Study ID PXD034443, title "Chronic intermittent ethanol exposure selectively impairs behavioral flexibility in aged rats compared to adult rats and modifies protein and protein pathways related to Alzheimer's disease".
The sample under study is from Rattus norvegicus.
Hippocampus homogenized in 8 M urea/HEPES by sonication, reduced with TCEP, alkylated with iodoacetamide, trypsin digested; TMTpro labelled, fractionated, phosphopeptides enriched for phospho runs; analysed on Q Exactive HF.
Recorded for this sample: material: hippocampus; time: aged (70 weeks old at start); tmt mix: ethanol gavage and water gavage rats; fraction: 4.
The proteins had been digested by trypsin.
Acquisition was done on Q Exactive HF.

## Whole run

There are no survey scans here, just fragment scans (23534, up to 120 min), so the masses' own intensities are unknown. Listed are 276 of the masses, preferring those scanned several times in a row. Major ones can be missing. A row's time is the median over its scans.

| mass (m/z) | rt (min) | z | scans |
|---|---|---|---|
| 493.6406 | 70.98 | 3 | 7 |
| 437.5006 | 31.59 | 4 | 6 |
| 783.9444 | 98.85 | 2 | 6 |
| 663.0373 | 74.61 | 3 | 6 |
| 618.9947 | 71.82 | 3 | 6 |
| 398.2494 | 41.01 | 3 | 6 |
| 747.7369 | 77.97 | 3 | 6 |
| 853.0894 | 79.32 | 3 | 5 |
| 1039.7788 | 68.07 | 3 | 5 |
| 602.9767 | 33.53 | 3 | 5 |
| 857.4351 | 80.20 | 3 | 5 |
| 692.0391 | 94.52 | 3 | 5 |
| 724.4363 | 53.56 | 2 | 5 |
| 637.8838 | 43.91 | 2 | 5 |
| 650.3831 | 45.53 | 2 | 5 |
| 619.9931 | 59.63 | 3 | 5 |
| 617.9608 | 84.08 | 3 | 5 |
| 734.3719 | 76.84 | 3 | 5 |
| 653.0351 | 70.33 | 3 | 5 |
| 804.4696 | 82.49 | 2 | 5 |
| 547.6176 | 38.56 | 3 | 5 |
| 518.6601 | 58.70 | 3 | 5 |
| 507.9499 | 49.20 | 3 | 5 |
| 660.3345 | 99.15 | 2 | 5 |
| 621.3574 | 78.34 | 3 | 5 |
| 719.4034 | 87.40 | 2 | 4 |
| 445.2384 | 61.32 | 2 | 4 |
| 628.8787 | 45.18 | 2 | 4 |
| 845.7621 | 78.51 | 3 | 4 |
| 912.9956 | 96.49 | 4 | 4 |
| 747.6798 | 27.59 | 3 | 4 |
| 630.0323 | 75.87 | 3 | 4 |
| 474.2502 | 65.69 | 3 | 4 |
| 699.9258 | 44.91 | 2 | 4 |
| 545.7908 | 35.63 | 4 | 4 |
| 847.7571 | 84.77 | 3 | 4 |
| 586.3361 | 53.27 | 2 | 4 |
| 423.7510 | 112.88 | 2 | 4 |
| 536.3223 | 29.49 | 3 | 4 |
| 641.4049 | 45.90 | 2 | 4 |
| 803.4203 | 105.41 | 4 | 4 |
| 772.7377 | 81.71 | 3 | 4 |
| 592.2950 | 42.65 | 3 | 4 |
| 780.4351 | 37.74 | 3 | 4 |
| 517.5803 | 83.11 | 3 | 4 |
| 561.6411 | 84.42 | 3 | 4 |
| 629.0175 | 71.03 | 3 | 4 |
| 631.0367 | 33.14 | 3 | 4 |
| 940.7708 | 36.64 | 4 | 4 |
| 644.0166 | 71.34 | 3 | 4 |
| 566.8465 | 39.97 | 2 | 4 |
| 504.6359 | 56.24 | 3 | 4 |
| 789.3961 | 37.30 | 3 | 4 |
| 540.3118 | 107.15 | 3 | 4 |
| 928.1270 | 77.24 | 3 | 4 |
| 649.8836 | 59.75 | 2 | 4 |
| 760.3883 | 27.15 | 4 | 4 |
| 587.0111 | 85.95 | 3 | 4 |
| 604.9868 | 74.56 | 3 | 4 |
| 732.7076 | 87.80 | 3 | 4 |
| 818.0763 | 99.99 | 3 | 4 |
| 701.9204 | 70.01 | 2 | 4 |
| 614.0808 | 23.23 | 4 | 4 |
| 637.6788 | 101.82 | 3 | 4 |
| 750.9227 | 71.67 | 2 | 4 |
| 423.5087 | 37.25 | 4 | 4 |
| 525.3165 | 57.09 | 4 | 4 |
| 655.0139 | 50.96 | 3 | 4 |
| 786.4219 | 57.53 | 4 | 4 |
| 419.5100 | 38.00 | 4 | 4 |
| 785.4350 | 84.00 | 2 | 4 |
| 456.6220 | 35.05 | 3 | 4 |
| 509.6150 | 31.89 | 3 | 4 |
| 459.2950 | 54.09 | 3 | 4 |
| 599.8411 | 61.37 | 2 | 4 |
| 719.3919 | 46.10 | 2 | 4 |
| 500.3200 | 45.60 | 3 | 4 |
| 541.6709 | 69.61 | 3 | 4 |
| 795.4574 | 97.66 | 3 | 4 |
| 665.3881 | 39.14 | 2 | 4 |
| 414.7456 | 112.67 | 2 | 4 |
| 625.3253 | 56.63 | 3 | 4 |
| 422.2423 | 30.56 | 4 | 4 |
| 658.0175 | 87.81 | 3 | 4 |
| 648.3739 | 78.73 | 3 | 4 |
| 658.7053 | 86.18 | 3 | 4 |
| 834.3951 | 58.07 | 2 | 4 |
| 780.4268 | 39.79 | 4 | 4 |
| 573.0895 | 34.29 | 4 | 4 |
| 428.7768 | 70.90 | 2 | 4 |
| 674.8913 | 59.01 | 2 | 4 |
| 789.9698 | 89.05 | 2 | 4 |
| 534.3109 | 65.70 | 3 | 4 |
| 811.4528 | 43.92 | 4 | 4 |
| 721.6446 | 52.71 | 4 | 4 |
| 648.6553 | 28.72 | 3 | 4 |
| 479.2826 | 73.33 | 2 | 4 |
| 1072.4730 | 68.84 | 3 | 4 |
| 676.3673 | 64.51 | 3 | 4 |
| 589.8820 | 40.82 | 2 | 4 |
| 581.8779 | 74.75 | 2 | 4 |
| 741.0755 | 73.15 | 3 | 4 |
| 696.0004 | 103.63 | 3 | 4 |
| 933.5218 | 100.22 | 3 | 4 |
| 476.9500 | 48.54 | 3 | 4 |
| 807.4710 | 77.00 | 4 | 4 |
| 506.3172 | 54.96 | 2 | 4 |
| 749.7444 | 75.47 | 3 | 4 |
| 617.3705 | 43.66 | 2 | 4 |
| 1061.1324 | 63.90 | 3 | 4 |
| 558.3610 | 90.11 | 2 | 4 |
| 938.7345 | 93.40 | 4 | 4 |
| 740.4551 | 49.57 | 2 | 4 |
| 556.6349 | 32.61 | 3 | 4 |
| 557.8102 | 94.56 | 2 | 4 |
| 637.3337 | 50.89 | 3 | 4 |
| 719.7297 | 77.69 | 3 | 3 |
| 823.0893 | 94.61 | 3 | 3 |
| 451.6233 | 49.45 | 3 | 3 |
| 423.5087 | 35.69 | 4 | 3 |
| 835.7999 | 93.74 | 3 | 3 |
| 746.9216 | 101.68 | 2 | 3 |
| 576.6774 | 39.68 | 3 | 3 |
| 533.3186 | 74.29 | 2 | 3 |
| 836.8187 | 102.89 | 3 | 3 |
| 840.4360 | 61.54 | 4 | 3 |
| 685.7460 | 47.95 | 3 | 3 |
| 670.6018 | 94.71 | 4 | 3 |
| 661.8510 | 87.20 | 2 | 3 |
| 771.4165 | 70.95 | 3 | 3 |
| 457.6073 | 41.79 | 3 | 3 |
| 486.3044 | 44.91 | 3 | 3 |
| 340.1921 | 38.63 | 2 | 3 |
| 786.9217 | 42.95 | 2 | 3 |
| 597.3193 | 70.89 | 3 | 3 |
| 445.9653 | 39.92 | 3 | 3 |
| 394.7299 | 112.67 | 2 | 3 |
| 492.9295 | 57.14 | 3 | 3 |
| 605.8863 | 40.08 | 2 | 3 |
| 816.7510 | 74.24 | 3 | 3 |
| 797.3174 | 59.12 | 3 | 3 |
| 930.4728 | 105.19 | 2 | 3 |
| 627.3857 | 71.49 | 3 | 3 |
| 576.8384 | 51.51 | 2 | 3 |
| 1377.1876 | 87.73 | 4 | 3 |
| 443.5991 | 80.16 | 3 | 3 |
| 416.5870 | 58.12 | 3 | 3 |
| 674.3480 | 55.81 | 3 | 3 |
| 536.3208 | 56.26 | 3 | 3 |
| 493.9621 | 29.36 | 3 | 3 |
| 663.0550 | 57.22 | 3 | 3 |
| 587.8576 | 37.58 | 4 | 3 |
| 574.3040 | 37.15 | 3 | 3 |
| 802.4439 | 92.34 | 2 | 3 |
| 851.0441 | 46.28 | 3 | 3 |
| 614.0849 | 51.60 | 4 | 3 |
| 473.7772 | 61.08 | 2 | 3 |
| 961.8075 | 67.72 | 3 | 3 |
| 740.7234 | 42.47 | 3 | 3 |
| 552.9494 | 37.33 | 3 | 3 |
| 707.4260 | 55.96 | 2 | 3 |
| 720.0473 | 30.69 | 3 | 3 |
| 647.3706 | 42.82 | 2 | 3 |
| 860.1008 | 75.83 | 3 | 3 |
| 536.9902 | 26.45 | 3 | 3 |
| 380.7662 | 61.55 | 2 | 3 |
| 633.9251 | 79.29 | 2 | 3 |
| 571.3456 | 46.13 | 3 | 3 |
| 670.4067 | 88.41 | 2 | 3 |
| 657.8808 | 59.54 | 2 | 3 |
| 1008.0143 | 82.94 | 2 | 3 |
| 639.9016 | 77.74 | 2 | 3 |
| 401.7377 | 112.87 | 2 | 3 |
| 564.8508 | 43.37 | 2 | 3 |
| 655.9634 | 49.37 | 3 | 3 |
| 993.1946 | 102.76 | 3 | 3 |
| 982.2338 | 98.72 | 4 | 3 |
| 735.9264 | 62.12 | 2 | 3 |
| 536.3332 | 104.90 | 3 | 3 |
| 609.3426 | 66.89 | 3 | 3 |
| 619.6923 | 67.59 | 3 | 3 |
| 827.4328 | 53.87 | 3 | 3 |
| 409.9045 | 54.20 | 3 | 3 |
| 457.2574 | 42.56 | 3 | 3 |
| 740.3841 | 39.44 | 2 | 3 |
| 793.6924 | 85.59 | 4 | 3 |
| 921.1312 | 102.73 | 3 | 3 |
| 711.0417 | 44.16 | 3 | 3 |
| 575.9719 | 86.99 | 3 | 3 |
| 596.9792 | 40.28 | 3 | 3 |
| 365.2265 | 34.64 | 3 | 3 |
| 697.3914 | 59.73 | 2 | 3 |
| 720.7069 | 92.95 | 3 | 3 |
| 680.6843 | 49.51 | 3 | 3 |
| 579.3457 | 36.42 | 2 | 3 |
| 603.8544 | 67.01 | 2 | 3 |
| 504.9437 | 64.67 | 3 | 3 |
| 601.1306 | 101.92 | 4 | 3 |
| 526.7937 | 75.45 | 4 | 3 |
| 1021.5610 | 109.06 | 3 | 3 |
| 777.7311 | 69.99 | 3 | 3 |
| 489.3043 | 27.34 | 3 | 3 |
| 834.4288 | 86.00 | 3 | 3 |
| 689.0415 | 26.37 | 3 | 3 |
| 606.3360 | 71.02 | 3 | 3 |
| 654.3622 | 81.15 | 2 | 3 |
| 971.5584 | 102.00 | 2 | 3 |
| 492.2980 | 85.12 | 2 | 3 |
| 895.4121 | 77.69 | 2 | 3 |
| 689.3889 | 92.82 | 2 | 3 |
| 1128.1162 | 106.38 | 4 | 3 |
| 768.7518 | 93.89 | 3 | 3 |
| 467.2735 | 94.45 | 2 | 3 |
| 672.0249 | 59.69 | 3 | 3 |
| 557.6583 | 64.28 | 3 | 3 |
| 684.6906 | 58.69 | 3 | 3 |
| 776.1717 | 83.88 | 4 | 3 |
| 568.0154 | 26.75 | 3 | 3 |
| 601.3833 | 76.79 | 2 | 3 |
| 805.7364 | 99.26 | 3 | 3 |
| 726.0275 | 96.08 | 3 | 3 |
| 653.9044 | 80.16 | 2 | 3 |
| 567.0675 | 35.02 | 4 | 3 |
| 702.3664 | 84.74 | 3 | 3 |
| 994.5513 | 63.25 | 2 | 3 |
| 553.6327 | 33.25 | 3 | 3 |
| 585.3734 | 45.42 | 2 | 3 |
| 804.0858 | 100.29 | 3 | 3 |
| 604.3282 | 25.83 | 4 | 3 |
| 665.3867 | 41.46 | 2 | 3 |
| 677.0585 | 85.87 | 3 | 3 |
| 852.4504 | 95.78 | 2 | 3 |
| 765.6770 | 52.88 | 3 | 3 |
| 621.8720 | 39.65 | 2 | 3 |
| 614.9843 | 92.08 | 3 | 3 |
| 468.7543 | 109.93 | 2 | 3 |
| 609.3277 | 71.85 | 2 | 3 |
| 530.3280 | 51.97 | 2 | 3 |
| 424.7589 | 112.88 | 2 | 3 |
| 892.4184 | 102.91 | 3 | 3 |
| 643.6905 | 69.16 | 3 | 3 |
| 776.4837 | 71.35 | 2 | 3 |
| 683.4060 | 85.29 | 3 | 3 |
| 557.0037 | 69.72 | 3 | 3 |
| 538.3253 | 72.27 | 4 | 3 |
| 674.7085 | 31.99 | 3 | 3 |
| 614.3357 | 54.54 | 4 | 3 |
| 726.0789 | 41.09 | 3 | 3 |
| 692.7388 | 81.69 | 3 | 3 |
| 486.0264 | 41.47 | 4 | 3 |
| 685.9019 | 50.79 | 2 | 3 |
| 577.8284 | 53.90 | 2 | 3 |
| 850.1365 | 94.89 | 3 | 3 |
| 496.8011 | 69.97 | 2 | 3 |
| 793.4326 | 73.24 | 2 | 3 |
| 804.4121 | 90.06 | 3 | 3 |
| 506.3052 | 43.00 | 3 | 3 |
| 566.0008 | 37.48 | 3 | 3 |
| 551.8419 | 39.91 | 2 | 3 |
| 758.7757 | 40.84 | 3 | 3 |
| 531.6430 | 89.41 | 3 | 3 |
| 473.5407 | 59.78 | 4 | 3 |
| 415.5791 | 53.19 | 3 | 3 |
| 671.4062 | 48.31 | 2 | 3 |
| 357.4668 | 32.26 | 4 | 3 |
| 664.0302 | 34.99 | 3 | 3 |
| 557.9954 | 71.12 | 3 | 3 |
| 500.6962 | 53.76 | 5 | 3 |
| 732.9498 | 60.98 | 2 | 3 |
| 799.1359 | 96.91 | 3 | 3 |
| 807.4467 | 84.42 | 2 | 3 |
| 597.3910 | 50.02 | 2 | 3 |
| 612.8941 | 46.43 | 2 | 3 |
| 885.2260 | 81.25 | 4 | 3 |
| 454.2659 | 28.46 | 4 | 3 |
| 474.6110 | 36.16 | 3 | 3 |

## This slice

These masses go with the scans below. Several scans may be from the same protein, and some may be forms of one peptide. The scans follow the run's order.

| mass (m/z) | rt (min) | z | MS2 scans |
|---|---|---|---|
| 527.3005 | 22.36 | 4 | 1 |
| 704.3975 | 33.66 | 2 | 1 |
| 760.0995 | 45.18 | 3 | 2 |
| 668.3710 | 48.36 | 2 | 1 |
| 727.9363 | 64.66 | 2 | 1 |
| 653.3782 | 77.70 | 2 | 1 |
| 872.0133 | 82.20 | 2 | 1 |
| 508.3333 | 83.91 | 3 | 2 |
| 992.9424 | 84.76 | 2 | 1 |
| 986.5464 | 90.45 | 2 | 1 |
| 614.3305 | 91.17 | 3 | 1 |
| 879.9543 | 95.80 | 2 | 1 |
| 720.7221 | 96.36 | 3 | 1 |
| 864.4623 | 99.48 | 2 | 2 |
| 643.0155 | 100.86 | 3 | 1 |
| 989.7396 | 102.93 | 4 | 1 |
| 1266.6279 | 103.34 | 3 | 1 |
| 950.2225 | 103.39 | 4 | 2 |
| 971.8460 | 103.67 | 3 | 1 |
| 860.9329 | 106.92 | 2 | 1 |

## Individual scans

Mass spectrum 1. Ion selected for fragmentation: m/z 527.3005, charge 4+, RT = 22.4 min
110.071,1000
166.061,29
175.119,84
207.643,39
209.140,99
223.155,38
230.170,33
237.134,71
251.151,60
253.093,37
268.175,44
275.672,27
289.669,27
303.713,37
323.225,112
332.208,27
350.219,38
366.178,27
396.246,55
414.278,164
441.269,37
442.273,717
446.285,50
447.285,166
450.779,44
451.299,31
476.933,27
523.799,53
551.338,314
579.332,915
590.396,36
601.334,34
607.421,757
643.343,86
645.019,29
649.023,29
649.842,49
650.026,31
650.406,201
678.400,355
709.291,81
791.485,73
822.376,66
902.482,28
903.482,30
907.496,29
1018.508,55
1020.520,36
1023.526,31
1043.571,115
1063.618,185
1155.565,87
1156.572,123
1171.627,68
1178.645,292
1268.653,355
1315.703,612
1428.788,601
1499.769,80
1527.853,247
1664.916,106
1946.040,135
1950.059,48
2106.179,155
Best match: (+304.21)-HHVLHDQNVDK(+304.21)R [near certain, 99%]
From: 2-oxoglutarate dehydrogenase complex component E1 (Ogdh, Q5XI78)
Fragment ions: 110.071 = H immonium; 175.119 = y1; 209.140 = int HV-CO; 223.155 = int LH-CO; 237.134 = int HV; 251.151 = int LH; 253.093 = int HD; 350.219 = int HVL; 366.178 = int LHD; 396.246 = b4++; 414.278 = a1; 442.273 = b1; 476.933 = y9+++; 523.799 = y6-NH3++; 551.338 = a2; 579.332 = b2; 590.396 = y2-NH3; 607.421 = y2; 643.343 = b8++; 649.842 = y8-NH3++; 650.406 = a3; 678.400 = b3; 791.485 = b4; 1043.571 = b6; 1063.618 = y6; 1171.627 = b7; 1178.645 = y7; 1268.653 = b8-NH3; 1315.703 = y8; 1428.788 = y9; 1499.769 = b10; 1527.853 = y10; 1664.916 = y11; 2106.179 = precursor

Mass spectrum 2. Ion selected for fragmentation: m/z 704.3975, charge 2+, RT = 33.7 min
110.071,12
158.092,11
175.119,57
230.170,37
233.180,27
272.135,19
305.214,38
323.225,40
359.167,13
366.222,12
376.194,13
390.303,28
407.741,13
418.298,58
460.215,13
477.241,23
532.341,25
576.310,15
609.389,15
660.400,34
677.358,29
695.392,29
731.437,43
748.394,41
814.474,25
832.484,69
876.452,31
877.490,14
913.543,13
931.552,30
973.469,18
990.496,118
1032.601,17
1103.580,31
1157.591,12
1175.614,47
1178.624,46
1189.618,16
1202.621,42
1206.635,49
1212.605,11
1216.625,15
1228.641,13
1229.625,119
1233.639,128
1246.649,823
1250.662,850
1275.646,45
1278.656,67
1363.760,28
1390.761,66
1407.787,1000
Best match: (+304.21)-LNQATVTSNR [near certain, 99%]
From: Cytochrome c oxidase subunit 2 (Mt-co2, P00406)
Fragment ions: 158.092 = y1-NH3; 175.119 = y1; 272.135 = y2-NH3; 305.214 = tag ion; 359.167 = y3-NH3; 376.194 = y3; 390.303 = a1; 418.298 = b1; 460.215 = y4-NH3; 477.241 = y4; 532.341 = b2; 576.310 = y5; 660.400 = b3; 677.358 = y6; 695.392 = precursor-H2O++; 731.437 = b4; 748.394 = y7; 814.474 = b5-H2O; 832.484 = b5; 876.452 = y8; 913.543 = b6-H2O; 931.552 = b6; 973.469 = y9-NH3; 990.496 = y9; 1032.601 = b7; 1407.787 = precursor

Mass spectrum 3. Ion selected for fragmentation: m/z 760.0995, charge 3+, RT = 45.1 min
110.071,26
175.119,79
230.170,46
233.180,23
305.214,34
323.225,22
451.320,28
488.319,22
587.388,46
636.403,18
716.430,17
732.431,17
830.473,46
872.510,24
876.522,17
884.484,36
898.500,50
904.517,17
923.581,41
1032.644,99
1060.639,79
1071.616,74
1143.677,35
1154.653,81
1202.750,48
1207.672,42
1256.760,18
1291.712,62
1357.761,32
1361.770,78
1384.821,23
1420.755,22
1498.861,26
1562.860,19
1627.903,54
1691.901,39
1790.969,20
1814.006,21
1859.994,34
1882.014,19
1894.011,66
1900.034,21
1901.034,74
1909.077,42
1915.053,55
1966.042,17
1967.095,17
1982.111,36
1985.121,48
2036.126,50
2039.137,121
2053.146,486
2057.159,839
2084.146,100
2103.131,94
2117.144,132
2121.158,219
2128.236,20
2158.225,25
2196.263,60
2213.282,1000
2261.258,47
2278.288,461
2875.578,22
Best match: (+304.21)-GK(+304.21)EHM(+15.99)IQNEVSILR [very likely, 90%]
From: Serine/threonine-protein kinase DCLK1 (Dclk1, A0A8I5ZWQ8)
Fragment ions: 110.071 = H immonium; 175.119 = y1; 305.214 = tag ion; 488.319 = y4; 587.388 = y5; 716.430 = y6; 830.473 = y7; 923.581 = b3; 1032.644 = a4; 1060.639 = b4; 1071.616 = y9; 1143.677 = b5-CH4SO; 1154.653 = y10-CH4SO; 1207.672 = b5; 1256.760 = b6-CH4SO; 1291.712 = y11-CH4SO; 1384.821 = b7-CH4SO; 1420.755 = y12-CH4SO; 1498.861 = b8-CH4SO; 1562.860 = b8; 1627.903 = b9-CH4SO; 1691.901 = b9; 1790.969 = b10; 1814.006 = b11-CH4SO; 1859.994 = b11-H2O; 1900.034 = y13-NH3; 2278.288 = precursor

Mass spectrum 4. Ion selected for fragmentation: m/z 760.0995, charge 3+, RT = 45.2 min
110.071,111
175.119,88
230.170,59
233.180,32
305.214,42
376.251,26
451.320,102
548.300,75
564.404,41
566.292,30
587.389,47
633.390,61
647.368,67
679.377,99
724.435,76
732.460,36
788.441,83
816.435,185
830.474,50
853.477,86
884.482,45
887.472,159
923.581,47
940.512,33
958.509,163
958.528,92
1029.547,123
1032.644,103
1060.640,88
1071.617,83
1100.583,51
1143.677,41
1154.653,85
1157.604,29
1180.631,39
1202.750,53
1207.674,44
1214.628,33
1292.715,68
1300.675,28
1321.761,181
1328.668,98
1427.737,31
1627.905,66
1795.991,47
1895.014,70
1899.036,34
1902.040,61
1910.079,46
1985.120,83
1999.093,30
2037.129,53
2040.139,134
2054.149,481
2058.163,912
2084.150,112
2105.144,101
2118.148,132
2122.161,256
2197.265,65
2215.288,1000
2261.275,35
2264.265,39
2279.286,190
Same precursor as scan 3 and at about the same time. Shared peaks include that scan's b3, b4, b5, y1, y5, y7 and y9.
Best match: (+304.21)-GK(+304.21)EHM(+15.99)IQNEVSILR [very likely, 90%]
From: Serine/threonine-protein kinase DCLK1 (Dclk1, A0A8I5ZWQ8)
Fragment ions: 110.071 = H immonium; 175.119 = y1; 305.214 = tag ion; 587.389 = y5; 830.474 = y7; 887.472 = b10-NH3++; 923.581 = b3; 940.512 = y8-H2O; 958.528 = y8; 1032.644 = a4; 1060.640 = b4; 1071.617 = y9; 1143.677 = b5-CH4SO; 1154.653 = y10-CH4SO; 1207.674 = b5; 1627.905 = b9-CH4SO; 1899.036 = y13-H2O

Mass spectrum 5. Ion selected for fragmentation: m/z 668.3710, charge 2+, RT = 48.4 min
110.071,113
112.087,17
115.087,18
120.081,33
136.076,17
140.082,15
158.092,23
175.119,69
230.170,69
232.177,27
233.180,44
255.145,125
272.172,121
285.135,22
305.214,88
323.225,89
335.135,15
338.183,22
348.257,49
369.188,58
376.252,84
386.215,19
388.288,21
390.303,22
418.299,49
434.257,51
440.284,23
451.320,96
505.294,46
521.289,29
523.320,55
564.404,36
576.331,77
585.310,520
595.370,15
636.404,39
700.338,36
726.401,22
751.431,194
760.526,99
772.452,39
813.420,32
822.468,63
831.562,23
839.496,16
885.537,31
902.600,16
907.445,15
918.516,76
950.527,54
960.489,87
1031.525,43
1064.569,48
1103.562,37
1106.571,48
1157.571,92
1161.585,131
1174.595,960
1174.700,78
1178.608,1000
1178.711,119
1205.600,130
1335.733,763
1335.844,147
Best match: (+304.21)-AFLDAQNPR [near certain, 99%]
From: TIAM Rac1 associated GEF 1 (Tiam1, A0ABK0LCY7)
Fragment ions: 112.087 = R-NH3 immonium; 120.081 = F immonium; 158.092 = y1-NH3; 175.119 = y1; 255.145 = y2-NH3; 272.172 = y2; 305.214 = tag ion; 348.257 = a1; 369.188 = y3-NH3; 376.252 = b1; 386.215 = y3; 523.320 = b2; 585.310 = y5; 636.404 = b3; 700.338 = y6; 751.431 = b4; 813.420 = y7; 822.468 = b5; 950.527 = b6; 960.489 = y8; 1064.569 = b7; 1335.733 = precursor

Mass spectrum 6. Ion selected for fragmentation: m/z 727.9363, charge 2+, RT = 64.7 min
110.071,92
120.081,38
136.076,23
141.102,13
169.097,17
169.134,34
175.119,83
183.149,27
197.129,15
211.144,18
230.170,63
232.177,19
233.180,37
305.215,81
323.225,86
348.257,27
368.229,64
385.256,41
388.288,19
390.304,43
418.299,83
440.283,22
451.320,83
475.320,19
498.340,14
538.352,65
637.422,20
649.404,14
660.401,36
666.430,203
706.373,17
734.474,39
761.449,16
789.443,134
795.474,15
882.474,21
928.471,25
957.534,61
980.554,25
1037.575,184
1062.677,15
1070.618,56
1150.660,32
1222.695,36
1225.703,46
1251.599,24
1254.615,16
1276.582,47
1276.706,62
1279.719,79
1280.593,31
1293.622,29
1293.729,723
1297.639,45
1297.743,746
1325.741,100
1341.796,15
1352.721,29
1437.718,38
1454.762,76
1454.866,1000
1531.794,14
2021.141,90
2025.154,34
Best match: (+304.21)-IGGQEPALPLR [near certain, 99%]
From: 2-oxoglutarate dehydrogenase complex component E1 (Ogdh, Q5XI78)
Fragment ions: 175.119 = y1; 305.215 = tag ion; 368.229 = y3-NH3; 385.256 = y3; 390.304 = a1; 418.299 = b1; 475.320 = b2; 498.340 = y4; 649.404 = y6-NH3; 660.401 = b4; 666.430 = y6; 761.449 = a5; 789.443 = b5; 795.474 = y7; 957.534 = b7; 980.554 = y9; 1037.575 = y10; 1070.618 = b8; 1454.866 = precursor

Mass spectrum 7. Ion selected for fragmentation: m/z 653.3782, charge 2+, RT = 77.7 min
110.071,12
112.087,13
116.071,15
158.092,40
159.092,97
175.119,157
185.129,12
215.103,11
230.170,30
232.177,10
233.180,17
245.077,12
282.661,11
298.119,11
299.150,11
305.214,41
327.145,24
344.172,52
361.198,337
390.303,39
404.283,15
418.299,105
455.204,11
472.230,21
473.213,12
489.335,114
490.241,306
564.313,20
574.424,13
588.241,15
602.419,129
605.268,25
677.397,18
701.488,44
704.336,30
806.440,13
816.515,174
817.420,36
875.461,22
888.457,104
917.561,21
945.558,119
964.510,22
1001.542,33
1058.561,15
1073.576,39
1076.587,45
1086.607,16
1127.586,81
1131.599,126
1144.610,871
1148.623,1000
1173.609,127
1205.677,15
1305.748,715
Best match: (+304.21)-LAIVDEWR [near certain, 99%]
From: N-acylneuraminate cytidylyltransferase (Cmas, F7F0E0)
Fragment ions: 112.087 = R-NH3 immonium; 158.092 = y1-NH3; 159.092 = W immonium; 175.119 = y1; 305.214 = tag ion; 344.172 = y2-NH3; 361.198 = y2; 390.303 = a1; 418.299 = b1; 472.230 = y3-H2O; 473.213 = y3-NH3; 489.335 = b2; 490.241 = y3; 574.424 = a3; 588.241 = y4-NH3; 602.419 = b3; 605.268 = y4; 701.488 = b4; 704.336 = y5; 816.515 = b5; 817.420 = y6; 888.457 = y7; 917.561 = a6; 945.558 = b6; 1305.748 = precursor

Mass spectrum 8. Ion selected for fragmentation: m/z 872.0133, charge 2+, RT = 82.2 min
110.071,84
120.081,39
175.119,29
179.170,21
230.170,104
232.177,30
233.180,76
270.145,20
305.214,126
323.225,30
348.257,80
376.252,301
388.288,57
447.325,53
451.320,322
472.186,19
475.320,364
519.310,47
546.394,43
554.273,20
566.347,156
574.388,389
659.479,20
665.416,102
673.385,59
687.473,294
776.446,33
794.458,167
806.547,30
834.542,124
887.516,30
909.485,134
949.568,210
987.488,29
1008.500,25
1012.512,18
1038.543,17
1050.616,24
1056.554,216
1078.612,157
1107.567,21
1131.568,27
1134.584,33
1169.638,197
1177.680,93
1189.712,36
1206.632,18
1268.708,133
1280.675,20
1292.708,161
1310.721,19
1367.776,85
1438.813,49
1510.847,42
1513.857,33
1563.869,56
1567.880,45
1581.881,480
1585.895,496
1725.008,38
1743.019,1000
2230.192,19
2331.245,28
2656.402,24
Best match: (+304.21)-GIVLFDEVDK(+304.21) [likely, 70%]
Fragment ions: 120.081 = F immonium; 305.214 = tag ion; 447.325 = a2; 451.320 = y1; 475.320 = b2; 546.394 = a3; 566.347 = y2; 574.388 = b3; 659.479 = a4; 665.416 = y3; 687.473 = b4; 776.446 = y4-H2O; 794.458 = y4; 806.547 = a5; 834.542 = b5; 909.485 = y5; 949.568 = b6; 1038.543 = y6-H2O; 1050.616 = a7; 1056.554 = y6; 1078.612 = b7; 1169.638 = y7; 1177.680 = b8; 1268.708 = y8; 1292.708 = b9; 1743.019 = precursor

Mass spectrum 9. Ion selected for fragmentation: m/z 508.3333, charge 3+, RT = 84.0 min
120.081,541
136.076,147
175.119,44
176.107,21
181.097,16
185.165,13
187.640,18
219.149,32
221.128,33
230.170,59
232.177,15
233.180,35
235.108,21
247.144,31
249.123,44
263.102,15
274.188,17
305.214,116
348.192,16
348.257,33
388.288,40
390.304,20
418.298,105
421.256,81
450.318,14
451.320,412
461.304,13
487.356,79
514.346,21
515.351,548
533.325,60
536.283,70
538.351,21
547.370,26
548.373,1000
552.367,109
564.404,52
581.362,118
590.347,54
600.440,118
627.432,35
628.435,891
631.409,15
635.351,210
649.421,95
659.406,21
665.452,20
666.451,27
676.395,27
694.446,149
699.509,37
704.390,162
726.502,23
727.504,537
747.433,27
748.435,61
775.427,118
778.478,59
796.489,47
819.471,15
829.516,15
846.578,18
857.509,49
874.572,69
Best match: (+304.21)-PLIVFTPK(+304.21) [near certain, 99%]
From: 2-oxoglutarate dehydrogenase complex component E1 (Ogdh, Q5XI78) (or a close relative)
Fragment ions: 120.081 = F immonium; 219.149 = int VF-CO; 221.128 = int FT-CO; 247.144 = int VF; 249.123 = int FT; 305.214 = tag ion; 348.192 = int VFT; 451.320 = y1; 487.356 = a2; 515.351 = b2; 548.373 = y2; 600.440 = a3; 628.435 = b3; 631.409 = y3-H2O; 649.421 = y3; 699.509 = a4; 727.504 = b4; 778.478 = y4-H2O; 796.489 = y4; 846.578 = a5; 874.572 = b5

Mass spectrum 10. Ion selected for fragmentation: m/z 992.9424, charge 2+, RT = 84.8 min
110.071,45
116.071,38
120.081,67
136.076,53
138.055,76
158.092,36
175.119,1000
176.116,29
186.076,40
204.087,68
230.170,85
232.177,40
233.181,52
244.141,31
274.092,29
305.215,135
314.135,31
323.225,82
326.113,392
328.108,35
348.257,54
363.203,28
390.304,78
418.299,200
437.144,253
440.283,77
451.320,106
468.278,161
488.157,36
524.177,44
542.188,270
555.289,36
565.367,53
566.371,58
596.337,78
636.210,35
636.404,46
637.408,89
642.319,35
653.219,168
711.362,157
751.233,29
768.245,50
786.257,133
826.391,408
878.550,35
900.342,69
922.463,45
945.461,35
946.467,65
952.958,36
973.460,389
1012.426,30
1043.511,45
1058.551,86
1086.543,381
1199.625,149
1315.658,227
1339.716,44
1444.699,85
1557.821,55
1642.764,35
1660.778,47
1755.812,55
Best match: (+304.21)-YQDDFLLDESEC(+47.98)R [very likely, 90%]
From: Serine/threonine-protein kinase DCLK1 (Dclk1, A0A8I5ZWQ8)
Fragment ions: 120.081 = F immonium; 136.076 = Y immonium; 158.092 = y1-NH3; 175.119 = y1; 305.215 = tag ion; 326.113 = y2; 437.144 = y3-H2O; 440.283 = a1; 468.278 = b1; 524.177 = y4-H2O; 542.188 = y4; 596.337 = b2; 653.219 = y5-H2O; 711.362 = b3; 768.245 = y6-H2O; 786.257 = y6; 826.391 = b4; 945.461 = a5; 973.460 = b5; 1012.426 = y8; 1058.551 = a6; 1086.543 = b6; 1199.625 = b7

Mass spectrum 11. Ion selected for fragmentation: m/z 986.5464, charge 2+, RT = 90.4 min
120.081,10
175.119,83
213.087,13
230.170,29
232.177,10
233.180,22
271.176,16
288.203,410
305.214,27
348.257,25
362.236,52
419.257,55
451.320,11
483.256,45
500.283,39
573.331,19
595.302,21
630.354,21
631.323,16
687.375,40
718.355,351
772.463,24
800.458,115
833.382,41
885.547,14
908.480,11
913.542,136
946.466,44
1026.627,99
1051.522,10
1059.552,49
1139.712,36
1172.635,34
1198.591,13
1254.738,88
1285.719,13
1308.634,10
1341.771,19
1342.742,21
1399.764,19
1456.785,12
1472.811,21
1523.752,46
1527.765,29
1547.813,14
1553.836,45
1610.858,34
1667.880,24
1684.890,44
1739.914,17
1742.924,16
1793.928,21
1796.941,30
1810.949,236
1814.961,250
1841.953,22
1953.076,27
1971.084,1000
Best match: (+304.21)-GGPGGGLIIIDSMPDIR [near certain, 99%]
From: Protein unc-13 homolog A (Unc13a, Q62768)
Fragment ions: 175.119 = y1; 213.087 = int PD; 271.176 = y2-NH3; 288.203 = y2; 305.214 = tag ion; 362.236 = b1; 419.257 = b2; 483.256 = y4-NH3; 500.283 = y4; 573.331 = b4; 630.354 = b5; 631.323 = y5; 687.375 = b6; 718.355 = y6; 772.463 = a7; 800.458 = b7; 833.382 = y7; 885.547 = a8; 913.542 = b8; 946.466 = y8; 1026.627 = b9; 1059.552 = y9; 1139.712 = b10; 1172.635 = y10; 1254.738 = b11; 1285.719 = y11; 1341.771 = b12; 1342.742 = y12; 1399.764 = y13; 1456.785 = y14; 1472.811 = b13; 1553.836 = y15; 1610.858 = y16; 1684.890 = b15

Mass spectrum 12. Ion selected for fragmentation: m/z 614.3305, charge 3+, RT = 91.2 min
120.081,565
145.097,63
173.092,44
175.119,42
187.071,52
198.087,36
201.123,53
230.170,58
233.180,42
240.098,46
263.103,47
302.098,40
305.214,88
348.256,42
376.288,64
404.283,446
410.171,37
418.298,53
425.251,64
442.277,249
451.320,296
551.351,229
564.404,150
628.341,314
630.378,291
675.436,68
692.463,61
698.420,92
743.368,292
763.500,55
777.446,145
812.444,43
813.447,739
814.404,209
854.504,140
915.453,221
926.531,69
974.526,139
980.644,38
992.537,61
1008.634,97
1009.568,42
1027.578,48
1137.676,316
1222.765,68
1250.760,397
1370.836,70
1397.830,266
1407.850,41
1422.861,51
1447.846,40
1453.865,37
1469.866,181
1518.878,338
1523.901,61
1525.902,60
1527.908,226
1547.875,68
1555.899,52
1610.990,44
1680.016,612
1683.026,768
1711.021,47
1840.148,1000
Best match: (+304.21)-VFFDITADGEPLGR [near certain, 99%]
From: Peptidyl-prolyl cis-trans isomerase A (Ppia, P10111)
Fragment ions: 120.081 = F immonium; 175.119 = y1; 302.098 = int DGE; 305.214 = tag ion; 376.288 = a1; 404.283 = b1; 410.171 = int FFD; 425.251 = y4-NH3; 442.277 = y4; 551.351 = b2; 628.341 = y6; 698.420 = b3; 743.368 = y7; 813.447 = b4; 814.404 = y8; 915.453 = y9; 926.531 = b5; 1009.568 = b6-H2O; 1027.578 = b6

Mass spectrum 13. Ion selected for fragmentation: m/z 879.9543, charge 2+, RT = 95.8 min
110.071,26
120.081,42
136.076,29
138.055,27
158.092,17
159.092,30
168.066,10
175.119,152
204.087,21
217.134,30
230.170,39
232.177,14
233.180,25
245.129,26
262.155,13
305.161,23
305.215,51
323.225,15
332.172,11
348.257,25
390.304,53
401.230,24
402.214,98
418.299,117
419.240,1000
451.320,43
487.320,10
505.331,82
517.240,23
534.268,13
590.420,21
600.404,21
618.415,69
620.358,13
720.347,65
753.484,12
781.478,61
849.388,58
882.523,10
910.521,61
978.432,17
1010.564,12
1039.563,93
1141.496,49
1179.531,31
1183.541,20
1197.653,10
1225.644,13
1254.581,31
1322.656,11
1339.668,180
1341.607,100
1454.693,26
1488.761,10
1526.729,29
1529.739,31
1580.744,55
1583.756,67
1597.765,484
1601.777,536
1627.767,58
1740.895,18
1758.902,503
Best match: (+304.21)-LSIYEEWDPFR [near certain, 99%]
From: TIAM Rac1 associated GEF 1 (Tiam1, A0ABK0LCY7)
Fragment ions: 120.081 = F immonium; 136.076 = Y immonium; 158.092 = y1-NH3; 159.092 = W immonium; 175.119 = y1; 217.134 = int PF-CO; 245.129 = int PF; 305.161 = y2-NH3; 305.215 = tag ion; 390.304 = a1; 401.230 = y3-H2O; 402.214 = y3-NH3; 418.299 = b1; 419.240 = y3; 487.320 = b2-H2O; 505.331 = b2; 517.240 = y4-NH3; 534.268 = y4; 590.420 = a3; 600.404 = b3-H2O; 618.415 = b3; 720.347 = y5; 753.484 = a4; 781.478 = b4; 849.388 = y6; 882.523 = a5; 910.521 = b5; 978.432 = y7; 1039.563 = b6; 1141.496 = y8; 1197.653 = a7; 1225.644 = b7; 1254.581 = y9; 1322.656 = b8-H2O; 1341.607 = y10; 1758.902 = precursor

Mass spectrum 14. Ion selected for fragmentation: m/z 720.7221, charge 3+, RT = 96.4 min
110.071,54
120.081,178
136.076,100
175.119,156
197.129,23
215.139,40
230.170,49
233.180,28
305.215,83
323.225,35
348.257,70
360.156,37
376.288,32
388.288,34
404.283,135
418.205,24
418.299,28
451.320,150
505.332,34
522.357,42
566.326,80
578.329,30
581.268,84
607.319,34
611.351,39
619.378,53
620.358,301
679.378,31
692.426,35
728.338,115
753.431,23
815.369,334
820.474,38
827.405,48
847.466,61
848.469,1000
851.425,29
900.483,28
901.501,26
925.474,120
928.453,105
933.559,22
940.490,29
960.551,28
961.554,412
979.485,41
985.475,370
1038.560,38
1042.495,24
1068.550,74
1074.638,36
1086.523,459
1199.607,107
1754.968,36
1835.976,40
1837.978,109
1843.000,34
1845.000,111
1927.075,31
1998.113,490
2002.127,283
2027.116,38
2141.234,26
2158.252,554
Best match: (+304.21)-VTDVELITGLSFYQDR [near certain, 99%]
From: Ectonucleotide pyrophosphatase/phosphodiesterase family member 1 (Enpp1, Q924C3)
Fragment ions: 120.081 = F immonium; 136.076 = Y immonium; 175.119 = y1; 197.129 = int IT-H2O; 215.139 = int IT; 305.215 = tag ion; 376.288 = a1; 404.283 = b1; 418.205 = y3; 505.332 = b2; 581.268 = y4; 620.358 = b3; 728.338 = y5; 815.369 = y6; 820.474 = a5; 848.469 = b5; 928.453 = y7; 933.559 = a6; 961.554 = b6; 985.475 = y8; 1074.638 = b7; 1086.523 = y9; 1199.607 = y10

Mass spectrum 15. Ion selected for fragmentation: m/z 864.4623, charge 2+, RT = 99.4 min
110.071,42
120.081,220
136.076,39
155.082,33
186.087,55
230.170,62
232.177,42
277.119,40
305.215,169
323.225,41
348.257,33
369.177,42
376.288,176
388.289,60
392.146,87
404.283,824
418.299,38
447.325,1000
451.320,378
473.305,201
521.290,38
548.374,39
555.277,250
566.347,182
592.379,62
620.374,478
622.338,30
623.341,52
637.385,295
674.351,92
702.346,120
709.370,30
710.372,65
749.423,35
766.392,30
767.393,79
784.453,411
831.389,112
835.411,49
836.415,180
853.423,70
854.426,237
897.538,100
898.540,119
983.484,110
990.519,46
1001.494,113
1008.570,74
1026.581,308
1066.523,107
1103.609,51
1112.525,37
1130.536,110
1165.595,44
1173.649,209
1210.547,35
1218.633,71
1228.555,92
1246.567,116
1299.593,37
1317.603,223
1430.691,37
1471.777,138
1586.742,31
Best match: (+304.21)-VC(+47.98)FELFADK(+304.21) [very likely, 90%]
From: Peptidyl-prolyl cis-trans isomerase A (Ppia, P10111)
Fragment ions: 120.081 = F immonium; 277.119 = int FE; 305.215 = tag ion; 376.288 = a1; 404.283 = b1; 451.320 = y1; 555.277 = b2; 566.347 = y2; 637.385 = y3; 674.351 = a3; 702.346 = b3; 784.453 = y4; 831.389 = b4; 897.538 = y5; 1008.570 = y6-H2O; 1026.581 = y6; 1173.649 = y7

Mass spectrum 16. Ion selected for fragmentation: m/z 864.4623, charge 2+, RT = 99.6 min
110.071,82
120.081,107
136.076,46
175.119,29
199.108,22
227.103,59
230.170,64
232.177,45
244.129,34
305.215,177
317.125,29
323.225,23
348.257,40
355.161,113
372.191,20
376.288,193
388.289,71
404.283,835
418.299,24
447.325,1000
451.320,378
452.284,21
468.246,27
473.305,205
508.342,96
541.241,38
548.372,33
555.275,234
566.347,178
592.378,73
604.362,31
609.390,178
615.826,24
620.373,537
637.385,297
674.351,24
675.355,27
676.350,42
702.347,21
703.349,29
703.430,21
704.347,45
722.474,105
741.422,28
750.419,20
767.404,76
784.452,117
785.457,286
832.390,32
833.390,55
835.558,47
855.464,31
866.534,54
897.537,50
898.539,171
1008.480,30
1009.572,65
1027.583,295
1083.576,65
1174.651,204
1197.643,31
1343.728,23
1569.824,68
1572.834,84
Same precursor as scan 15 and at about the same time. The peaks in common include that scan's b1, b2, b3, y1, y2, y3, y4 and y5.
Best match: (+304.21)-VC(+47.98)FELFADK(+304.21) [very likely, 90%]
From: Peptidyl-prolyl cis-trans isomerase A (Ppia, P10111)
Fragment ions: 120.081 = F immonium; 305.215 = tag ion; 376.288 = a1; 404.283 = b1; 451.320 = y1; 555.275 = b2; 566.347 = y2; 637.385 = y3; 674.351 = a3; 702.347 = b3; 784.452 = y4; 855.464 = precursor-H2O++; 897.537 = y5

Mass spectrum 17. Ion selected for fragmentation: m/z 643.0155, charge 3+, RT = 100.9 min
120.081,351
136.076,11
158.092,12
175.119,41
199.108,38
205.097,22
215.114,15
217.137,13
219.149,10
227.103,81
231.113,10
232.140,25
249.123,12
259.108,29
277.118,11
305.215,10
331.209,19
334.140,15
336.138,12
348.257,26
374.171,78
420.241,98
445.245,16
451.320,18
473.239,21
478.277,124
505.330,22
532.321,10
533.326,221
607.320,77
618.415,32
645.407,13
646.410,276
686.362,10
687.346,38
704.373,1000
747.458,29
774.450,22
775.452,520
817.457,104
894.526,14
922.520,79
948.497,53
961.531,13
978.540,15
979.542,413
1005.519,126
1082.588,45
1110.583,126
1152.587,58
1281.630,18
Best match: (+304.21)-DLIEFGMIPEFVGR [near certain, 99%]
From: ATP-dependent clpX-like chaperone, mitochondrial (Clpx, Q5U2U0)
Fragment ions: 120.081 = F immonium; 158.092 = y1-NH3; 175.119 = y1; 199.108 = int PE-CO; 205.097 = int FG; 215.114 = y2-NH3; 227.103 = int PE; 232.140 = y2; 249.123 = int EF-CO; 259.108 = int EF-H2O; 277.118 = int EF; 305.215 = tag ion; 331.209 = y3; 334.140 = int EFG; 336.138 = int FGM; 374.171 = int PEF; 420.241 = b1; 473.239 = int PEFV; 478.277 = y4; 505.330 = a2; 533.326 = b2; 607.320 = y5; 618.415 = a3; 646.410 = b3; 686.362 = y6-H2O; 687.346 = y6-NH3; 704.373 = y6; 747.458 = a4; 775.452 = b4; 817.457 = y7; 894.526 = a5; 922.520 = b5; 948.497 = y8; 961.531 = b6-H2O; 979.542 = b6; 1005.519 = y9; 1082.588 = a7; 1110.583 = b7; 1152.587 = y10; 1281.630 = y11

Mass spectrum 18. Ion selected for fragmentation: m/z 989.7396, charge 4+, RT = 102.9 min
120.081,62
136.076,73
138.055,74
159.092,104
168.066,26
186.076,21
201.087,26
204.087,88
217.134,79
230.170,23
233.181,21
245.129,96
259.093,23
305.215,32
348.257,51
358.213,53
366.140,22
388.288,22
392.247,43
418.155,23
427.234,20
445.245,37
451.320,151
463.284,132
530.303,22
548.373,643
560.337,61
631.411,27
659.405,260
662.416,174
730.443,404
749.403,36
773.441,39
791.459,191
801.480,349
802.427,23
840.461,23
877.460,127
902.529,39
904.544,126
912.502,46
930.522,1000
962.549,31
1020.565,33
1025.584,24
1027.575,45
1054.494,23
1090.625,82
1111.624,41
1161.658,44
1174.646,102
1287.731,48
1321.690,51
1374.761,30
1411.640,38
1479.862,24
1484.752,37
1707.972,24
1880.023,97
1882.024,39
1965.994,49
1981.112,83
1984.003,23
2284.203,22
Best match: (+304.21)-SAPVAAEPFLSGTSSNYVEEMYC(+57.02)AWLENPK(+304.21) [near certain, 99%]
From: 2-oxoglutarate dehydrogenase complex component E1 (Ogdh, Q5XI78)
Fragment ions: 120.081 = F immonium; 136.076 = Y immonium; 159.092 = W immonium; 201.087 = int AE; 217.134 = int PF-CO; 245.129 = int PF; 259.093 = int EE; 305.215 = tag ion; 358.213 = int PFL; 392.247 = b1; 418.155 = int C(+57.02)AW; 445.245 = int PFLS; 451.320 = y1; 463.284 = b2; 548.373 = y2; 560.337 = b3; 631.411 = a4; 659.405 = b4; 662.416 = y3; 730.443 = b5; 773.441 = y4-H2O; 791.459 = y4; 801.480 = b6; 902.529 = a7; 904.544 = y5; 930.522 = b7; 1027.575 = b8; 1090.625 = y6; 1161.658 = y7; 1174.646 = b9; 1287.731 = b10; 1321.690 = y8; 1374.761 = b11; 1484.752 = y9; 1965.994 = b17-H2O; 1984.003 = b17

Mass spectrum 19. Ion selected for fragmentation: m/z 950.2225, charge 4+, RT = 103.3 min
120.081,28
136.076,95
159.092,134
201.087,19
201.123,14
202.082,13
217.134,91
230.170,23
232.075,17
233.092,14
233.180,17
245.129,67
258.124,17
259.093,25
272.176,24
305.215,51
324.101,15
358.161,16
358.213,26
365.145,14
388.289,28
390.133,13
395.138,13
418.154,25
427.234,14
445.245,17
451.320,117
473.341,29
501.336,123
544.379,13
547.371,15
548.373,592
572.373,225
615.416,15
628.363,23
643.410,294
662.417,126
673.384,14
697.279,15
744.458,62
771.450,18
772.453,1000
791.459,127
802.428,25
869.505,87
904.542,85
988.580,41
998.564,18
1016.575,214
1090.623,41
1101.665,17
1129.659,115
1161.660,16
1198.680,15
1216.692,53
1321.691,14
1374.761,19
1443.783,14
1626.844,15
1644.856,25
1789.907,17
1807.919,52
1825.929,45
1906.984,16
Compared with scan 18, the neutral mass is about 158.07 Da lighter. Recurring here: that scan's y1, y2, y3, y4, y5, y6, y7 and y8. Shifted by that mass: scan 18's b4 to 501.336 (b2 here), b5 to 572.373 (b3 here), b6 to 643.410 (b4 here), b7 to 772.453 (b5 here), b8 to 869.505 (b6 here).
Best match: (+304.21)-PVAAEPFLSGTSSNYVEEMYC(+57.02)AWLENPK(+304.21) [near certain, 99%]
From: 2-oxoglutarate dehydrogenase complex component E1 (Ogdh, Q5XI78)
Fragment ions: 120.081 = F immonium; 136.076 = Y immonium; 159.092 = W immonium; 201.087 = int AE; 201.123 = int LS; 202.082 = int SN; 217.134 = int PF-CO; 232.075 = int C(+57.02)A; 245.129 = int PF; 258.124 = int AW; 259.093 = int EE; 305.215 = tag ion; 324.101 = int YC(+57.02); 358.161 = int VEE; 358.213 = int PFL; 365.145 = int SNY; 390.133 = int EEM; 395.138 = int YC(+57.02)A; 418.154 = int C(+57.02)AW; 445.245 = int PFLS; 451.320 = y1; 473.341 = a2; 501.336 = b2; 544.379 = a3; 548.373 = y2; 572.373 = b3; 615.416 = a4; 643.410 = b4; 662.417 = y3; 744.458 = a5; 772.453 = b5; 791.459 = y4; 869.505 = b6; 904.542 = y5; 988.580 = a7; 998.564 = b7-H2O; 1016.575 = b7; 1090.623 = y6; 1101.665 = a8; 1129.659 = b8; 1161.660 = y7; 1198.680 = b9-H2O; 1216.692 = b9; 1321.691 = y8; 1374.761 = b11; 1443.783 = b12-H2O; 1644.856 = b14-H2O; 1807.919 = b15-H2O; 1825.929 = b15; 1906.984 = b16-H2O

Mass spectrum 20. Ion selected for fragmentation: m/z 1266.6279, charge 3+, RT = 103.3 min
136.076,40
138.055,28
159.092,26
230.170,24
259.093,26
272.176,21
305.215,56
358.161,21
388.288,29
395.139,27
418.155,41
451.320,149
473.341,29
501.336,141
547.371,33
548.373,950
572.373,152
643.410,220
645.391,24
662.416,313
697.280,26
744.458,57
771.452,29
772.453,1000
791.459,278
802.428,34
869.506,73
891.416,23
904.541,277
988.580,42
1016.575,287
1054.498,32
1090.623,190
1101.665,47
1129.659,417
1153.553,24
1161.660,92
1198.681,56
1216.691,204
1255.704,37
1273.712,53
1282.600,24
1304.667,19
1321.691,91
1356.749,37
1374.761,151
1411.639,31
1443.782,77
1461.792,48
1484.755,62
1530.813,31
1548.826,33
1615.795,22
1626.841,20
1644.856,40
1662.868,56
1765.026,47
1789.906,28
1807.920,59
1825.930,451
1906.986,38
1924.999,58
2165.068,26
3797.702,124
Same neutral mass as scan 19, at another charge and at about the same time. Recurring here: that scan's y1, y2, y3, y4, y5, y6, y7 and y8.
Best match: (+304.21)-PVAAEPFLSGTSSNYVEEMYC(+57.02)AWLENPK(+304.21) [near certain, 99%]
From: 2-oxoglutarate dehydrogenase complex component E1 (Ogdh, Q5XI78)
Fragment ions: 136.076 = Y immonium; 159.092 = W immonium; 259.093 = int EE; 305.215 = tag ion; 358.161 = int VEE; 395.139 = int YC(+57.02)A; 418.155 = int C(+57.02)AW; 451.320 = y1; 473.341 = a2; 501.336 = b2; 548.373 = y2; 572.373 = b3; 643.410 = b4; 645.391 = y3-NH3; 662.416 = y3; 744.458 = a5; 772.453 = b5; 791.459 = y4; 869.506 = b6; 904.541 = y5; 988.580 = a7; 1016.575 = b7; 1090.623 = y6; 1101.665 = a8; 1129.659 = b8; 1161.660 = y7; 1198.681 = b9-H2O; 1216.691 = b9; 1255.704 = b10-H2O; 1273.712 = b10; 1282.600 = y19-H2O++; 1304.667 = y8-NH3; 1321.691 = y8; 1356.749 = b11-H2O; 1374.761 = b11; 1443.782 = b12-H2O; 1461.792 = b12; 1484.755 = y9; 1530.813 = b13-H2O; 1548.826 = b13; 1615.795 = y10; 1644.856 = b14-H2O; 1662.868 = b14; 1807.920 = b15-H2O; 1825.930 = b15; 1906.986 = b16-H2O; 1924.999 = b16; 2165.068 = b18-H2O

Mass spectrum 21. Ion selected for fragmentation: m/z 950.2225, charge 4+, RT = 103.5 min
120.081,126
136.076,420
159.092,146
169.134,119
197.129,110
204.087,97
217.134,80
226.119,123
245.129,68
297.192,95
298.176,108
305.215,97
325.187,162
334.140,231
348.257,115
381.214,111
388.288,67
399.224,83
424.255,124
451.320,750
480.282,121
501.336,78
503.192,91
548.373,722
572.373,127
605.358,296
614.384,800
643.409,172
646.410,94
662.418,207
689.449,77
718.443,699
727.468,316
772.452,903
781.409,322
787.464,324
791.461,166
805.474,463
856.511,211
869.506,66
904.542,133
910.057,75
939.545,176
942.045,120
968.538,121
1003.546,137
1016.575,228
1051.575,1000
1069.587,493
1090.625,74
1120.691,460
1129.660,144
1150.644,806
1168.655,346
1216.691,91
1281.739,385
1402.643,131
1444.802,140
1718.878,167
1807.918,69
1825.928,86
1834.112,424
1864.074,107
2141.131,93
The same precursor as scan 19 and at about the same time. Recurring here: scan 19's b9, b15, y1, y2, y3, y4, y5 and y6.
Best match: (+304.21)-PVAAEPFLSGTSSNYVEEMYC(+57.02)AWLENPK(+304.21) [near certain, 99%]
From: 2-oxoglutarate dehydrogenase complex component E1 (Ogdh, Q5XI78)
Fragment ions: 120.081 = F immonium; 136.076 = Y immonium; 159.092 = W immonium; 305.215 = tag ion; 451.320 = y1; 501.336 = b2; 548.373 = y2; 572.373 = b3; 643.409 = b4; 662.418 = y3; 772.452 = b5; 791.461 = y4; 869.506 = b6; 904.542 = y5; 1016.575 = b7; 1090.625 = y6; 1129.660 = b8; 1216.691 = b9; 1807.918 = b15-H2O; 1825.928 = b15

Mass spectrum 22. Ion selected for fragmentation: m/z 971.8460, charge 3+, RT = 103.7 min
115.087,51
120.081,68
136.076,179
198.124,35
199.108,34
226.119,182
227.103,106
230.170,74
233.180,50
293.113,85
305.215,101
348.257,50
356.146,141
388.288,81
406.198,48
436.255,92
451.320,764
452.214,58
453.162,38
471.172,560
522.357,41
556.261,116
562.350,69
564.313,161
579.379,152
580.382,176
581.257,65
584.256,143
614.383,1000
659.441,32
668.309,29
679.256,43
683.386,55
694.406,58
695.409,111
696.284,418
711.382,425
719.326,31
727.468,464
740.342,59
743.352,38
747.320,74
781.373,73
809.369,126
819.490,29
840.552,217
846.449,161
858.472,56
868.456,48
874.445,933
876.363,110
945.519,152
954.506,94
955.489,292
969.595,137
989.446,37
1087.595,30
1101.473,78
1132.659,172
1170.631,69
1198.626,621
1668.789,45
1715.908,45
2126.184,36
Best match: (+304.21)-MQFYVPQPEEDIYELLYK(+304.21) [near certain, 99%]
From: TIAM Rac1 associated GEF 1 (Tiam1, A0ABK0LCY7)
Fragment ions: 120.081 = F immonium; 136.076 = Y immonium; 198.124 = int PQ-CO; 199.108 = int PE-CO; 226.119 = int PQ; 227.103 = int PE; 293.113 = int YE; 305.215 = tag ion; 356.146 = int PEE; 406.198 = int IYE; 436.255 = b1; 451.320 = y1; 452.214 = int PQPE; 471.172 = int PEED; 564.313 = b2; 581.257 = int PQPEE; 584.256 = int PEEDI; 614.383 = y2; 683.386 = a3; 696.284 = int PQPEED; 711.382 = b3; 727.468 = y3; 747.320 = int PEEDIY; 840.552 = y4; 846.449 = a4; 874.445 = b4; 969.595 = y5; 1132.659 = y6; 1170.631 = a7; 1198.626 = b7; 1668.789 = b11; 1715.908 = y11

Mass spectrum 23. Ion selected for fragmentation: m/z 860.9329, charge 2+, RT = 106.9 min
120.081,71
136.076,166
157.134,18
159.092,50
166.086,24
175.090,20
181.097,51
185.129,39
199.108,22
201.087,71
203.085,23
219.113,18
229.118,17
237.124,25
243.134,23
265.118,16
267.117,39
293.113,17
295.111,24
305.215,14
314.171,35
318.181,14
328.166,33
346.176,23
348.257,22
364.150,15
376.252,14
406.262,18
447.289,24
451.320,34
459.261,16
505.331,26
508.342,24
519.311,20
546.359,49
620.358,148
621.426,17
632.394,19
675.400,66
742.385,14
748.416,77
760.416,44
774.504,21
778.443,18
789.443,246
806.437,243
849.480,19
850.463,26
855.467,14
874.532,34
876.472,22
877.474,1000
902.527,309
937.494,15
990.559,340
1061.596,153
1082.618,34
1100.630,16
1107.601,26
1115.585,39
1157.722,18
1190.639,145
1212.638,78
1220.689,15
Best match: (+304.21)-TVDWALAEYMAF [near certain, 99%]
From: 2-oxoglutarate dehydrogenase complex component E1 (Ogdh, Q5XI78) (or a close relative)
Fragment ions: 120.081 = F immonium; 136.076 = Y immonium; 157.134 = int AL-CO; 159.092 = W immonium; 166.086 = y1; 175.090 = int MA-CO; 185.129 = int AL; 201.087 = int AE; 203.085 = int MA; 219.113 = y2-H2O; 237.124 = y2; 265.118 = int EY-CO; 267.117 = int YM-CO; 293.113 = int EY; 295.111 = int YM; 305.215 = tag ion; 314.171 = int LAE; 364.150 = int AEY; 406.262 = b1; 505.331 = b2; 620.358 = b3; 778.443 = a4; 806.437 = b4; 849.480 = a5; 877.474 = b5; 990.559 = b6; 1061.596 = b7; 1190.639 = b8

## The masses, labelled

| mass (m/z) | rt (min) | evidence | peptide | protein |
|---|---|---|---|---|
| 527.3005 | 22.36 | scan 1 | (+304.21)-HHVLHDQNVDK(+304.21)R | Ogdh |
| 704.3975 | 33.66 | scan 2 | (+304.21)-LNQATVTSNR | Mt-co2 |
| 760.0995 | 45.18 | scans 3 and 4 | (+304.21)-GK(+304.21)EHM(+15.99)IQNEVSILR | Dclk1 |
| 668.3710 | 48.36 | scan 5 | (+304.21)-AFLDAQNPR | Tiam1 |
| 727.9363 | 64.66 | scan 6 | (+304.21)-IGGQEPALPLR | Ogdh |
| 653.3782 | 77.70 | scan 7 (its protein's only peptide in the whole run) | (+304.21)-LAIVDEWR | Cmas (rests on one peptide) |
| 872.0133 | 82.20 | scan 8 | (+304.21)-GIVLFDEVDK(+304.21) (uncertain) | - |
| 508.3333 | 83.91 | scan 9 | (+304.21)-PLIVFTPK(+304.21) | Ogdh (or a close relative) |
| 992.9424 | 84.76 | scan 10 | (+304.21)-YQDDFLLDESEC(+47.98)R | Dclk1 |
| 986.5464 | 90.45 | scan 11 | (+304.21)-GGPGGGLIIIDSMPDIR | Unc13a |
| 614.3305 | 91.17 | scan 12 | (+304.21)-VFFDITADGEPLGR | Ppia |
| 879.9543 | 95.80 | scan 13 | (+304.21)-LSIYEEWDPFR | Tiam1 |
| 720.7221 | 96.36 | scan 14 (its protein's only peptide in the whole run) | (+304.21)-VTDVELITGLSFYQDR | Enpp1 (rests on one peptide) |
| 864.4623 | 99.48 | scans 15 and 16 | (+304.21)-VC(+47.98)FELFADK(+304.21) | Ppia |
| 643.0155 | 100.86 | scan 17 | (+304.21)-DLIEFGMIPEFVGR | Clpx |
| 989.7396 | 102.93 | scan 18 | (+304.21)-SAPVAAEPFLSGTSSNYVEEMYC(+57.02)AWLENPK(+304.21) | Ogdh |
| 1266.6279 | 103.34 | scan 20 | (+304.21)-PVAAEPFLSGTSSNYVEEMYC(+57.02)AWLENPK(+304.21) | Ogdh |
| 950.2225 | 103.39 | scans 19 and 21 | (+304.21)-PVAAEPFLSGTSSNYVEEMYC(+57.02)AWLENPK(+304.21) | Ogdh |
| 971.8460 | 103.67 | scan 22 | (+304.21)-MQFYVPQPEEDIYELLYK(+304.21) | Tiam1 |
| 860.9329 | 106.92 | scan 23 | (+304.21)-TVDWALAEYMAF | Ogdh (or a close relative) |

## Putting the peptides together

- Scans 1, 6, 9, 18, 19, 20, 21 and 23: 6 peptides of 2-oxoglutarate dehydrogenase complex component E1 (Ogdh, Q5XI78). These scans cover residues 41-70, 194-204, 650-661, 687-698 and 853-860 of its 1023 residues. 2 of the peptides could also come from a close relative.
- Scans 3, 4 and 10: 2 peptides of Serine/threonine-protein kinase DCLK1 (Dclk1, A0A8I5ZWQ8). These scans cover residues 265-277 and 444-457 of its 756 residues.
- Scans 5, 13 and 22: 3 peptides of TIAM Rac1 associated GEF 1 (Tiam1, A0ABK0LCY7). These scans cover residues 835-852, 1185-1193 and 1338-1348 of its 1609 residues.
- Scans 12, 15 and 16: 2 peptides of Peptidyl-prolyl cis-trans isomerase A (Ppia, P10111). These scans cover residues 6-28 of its 164 residues.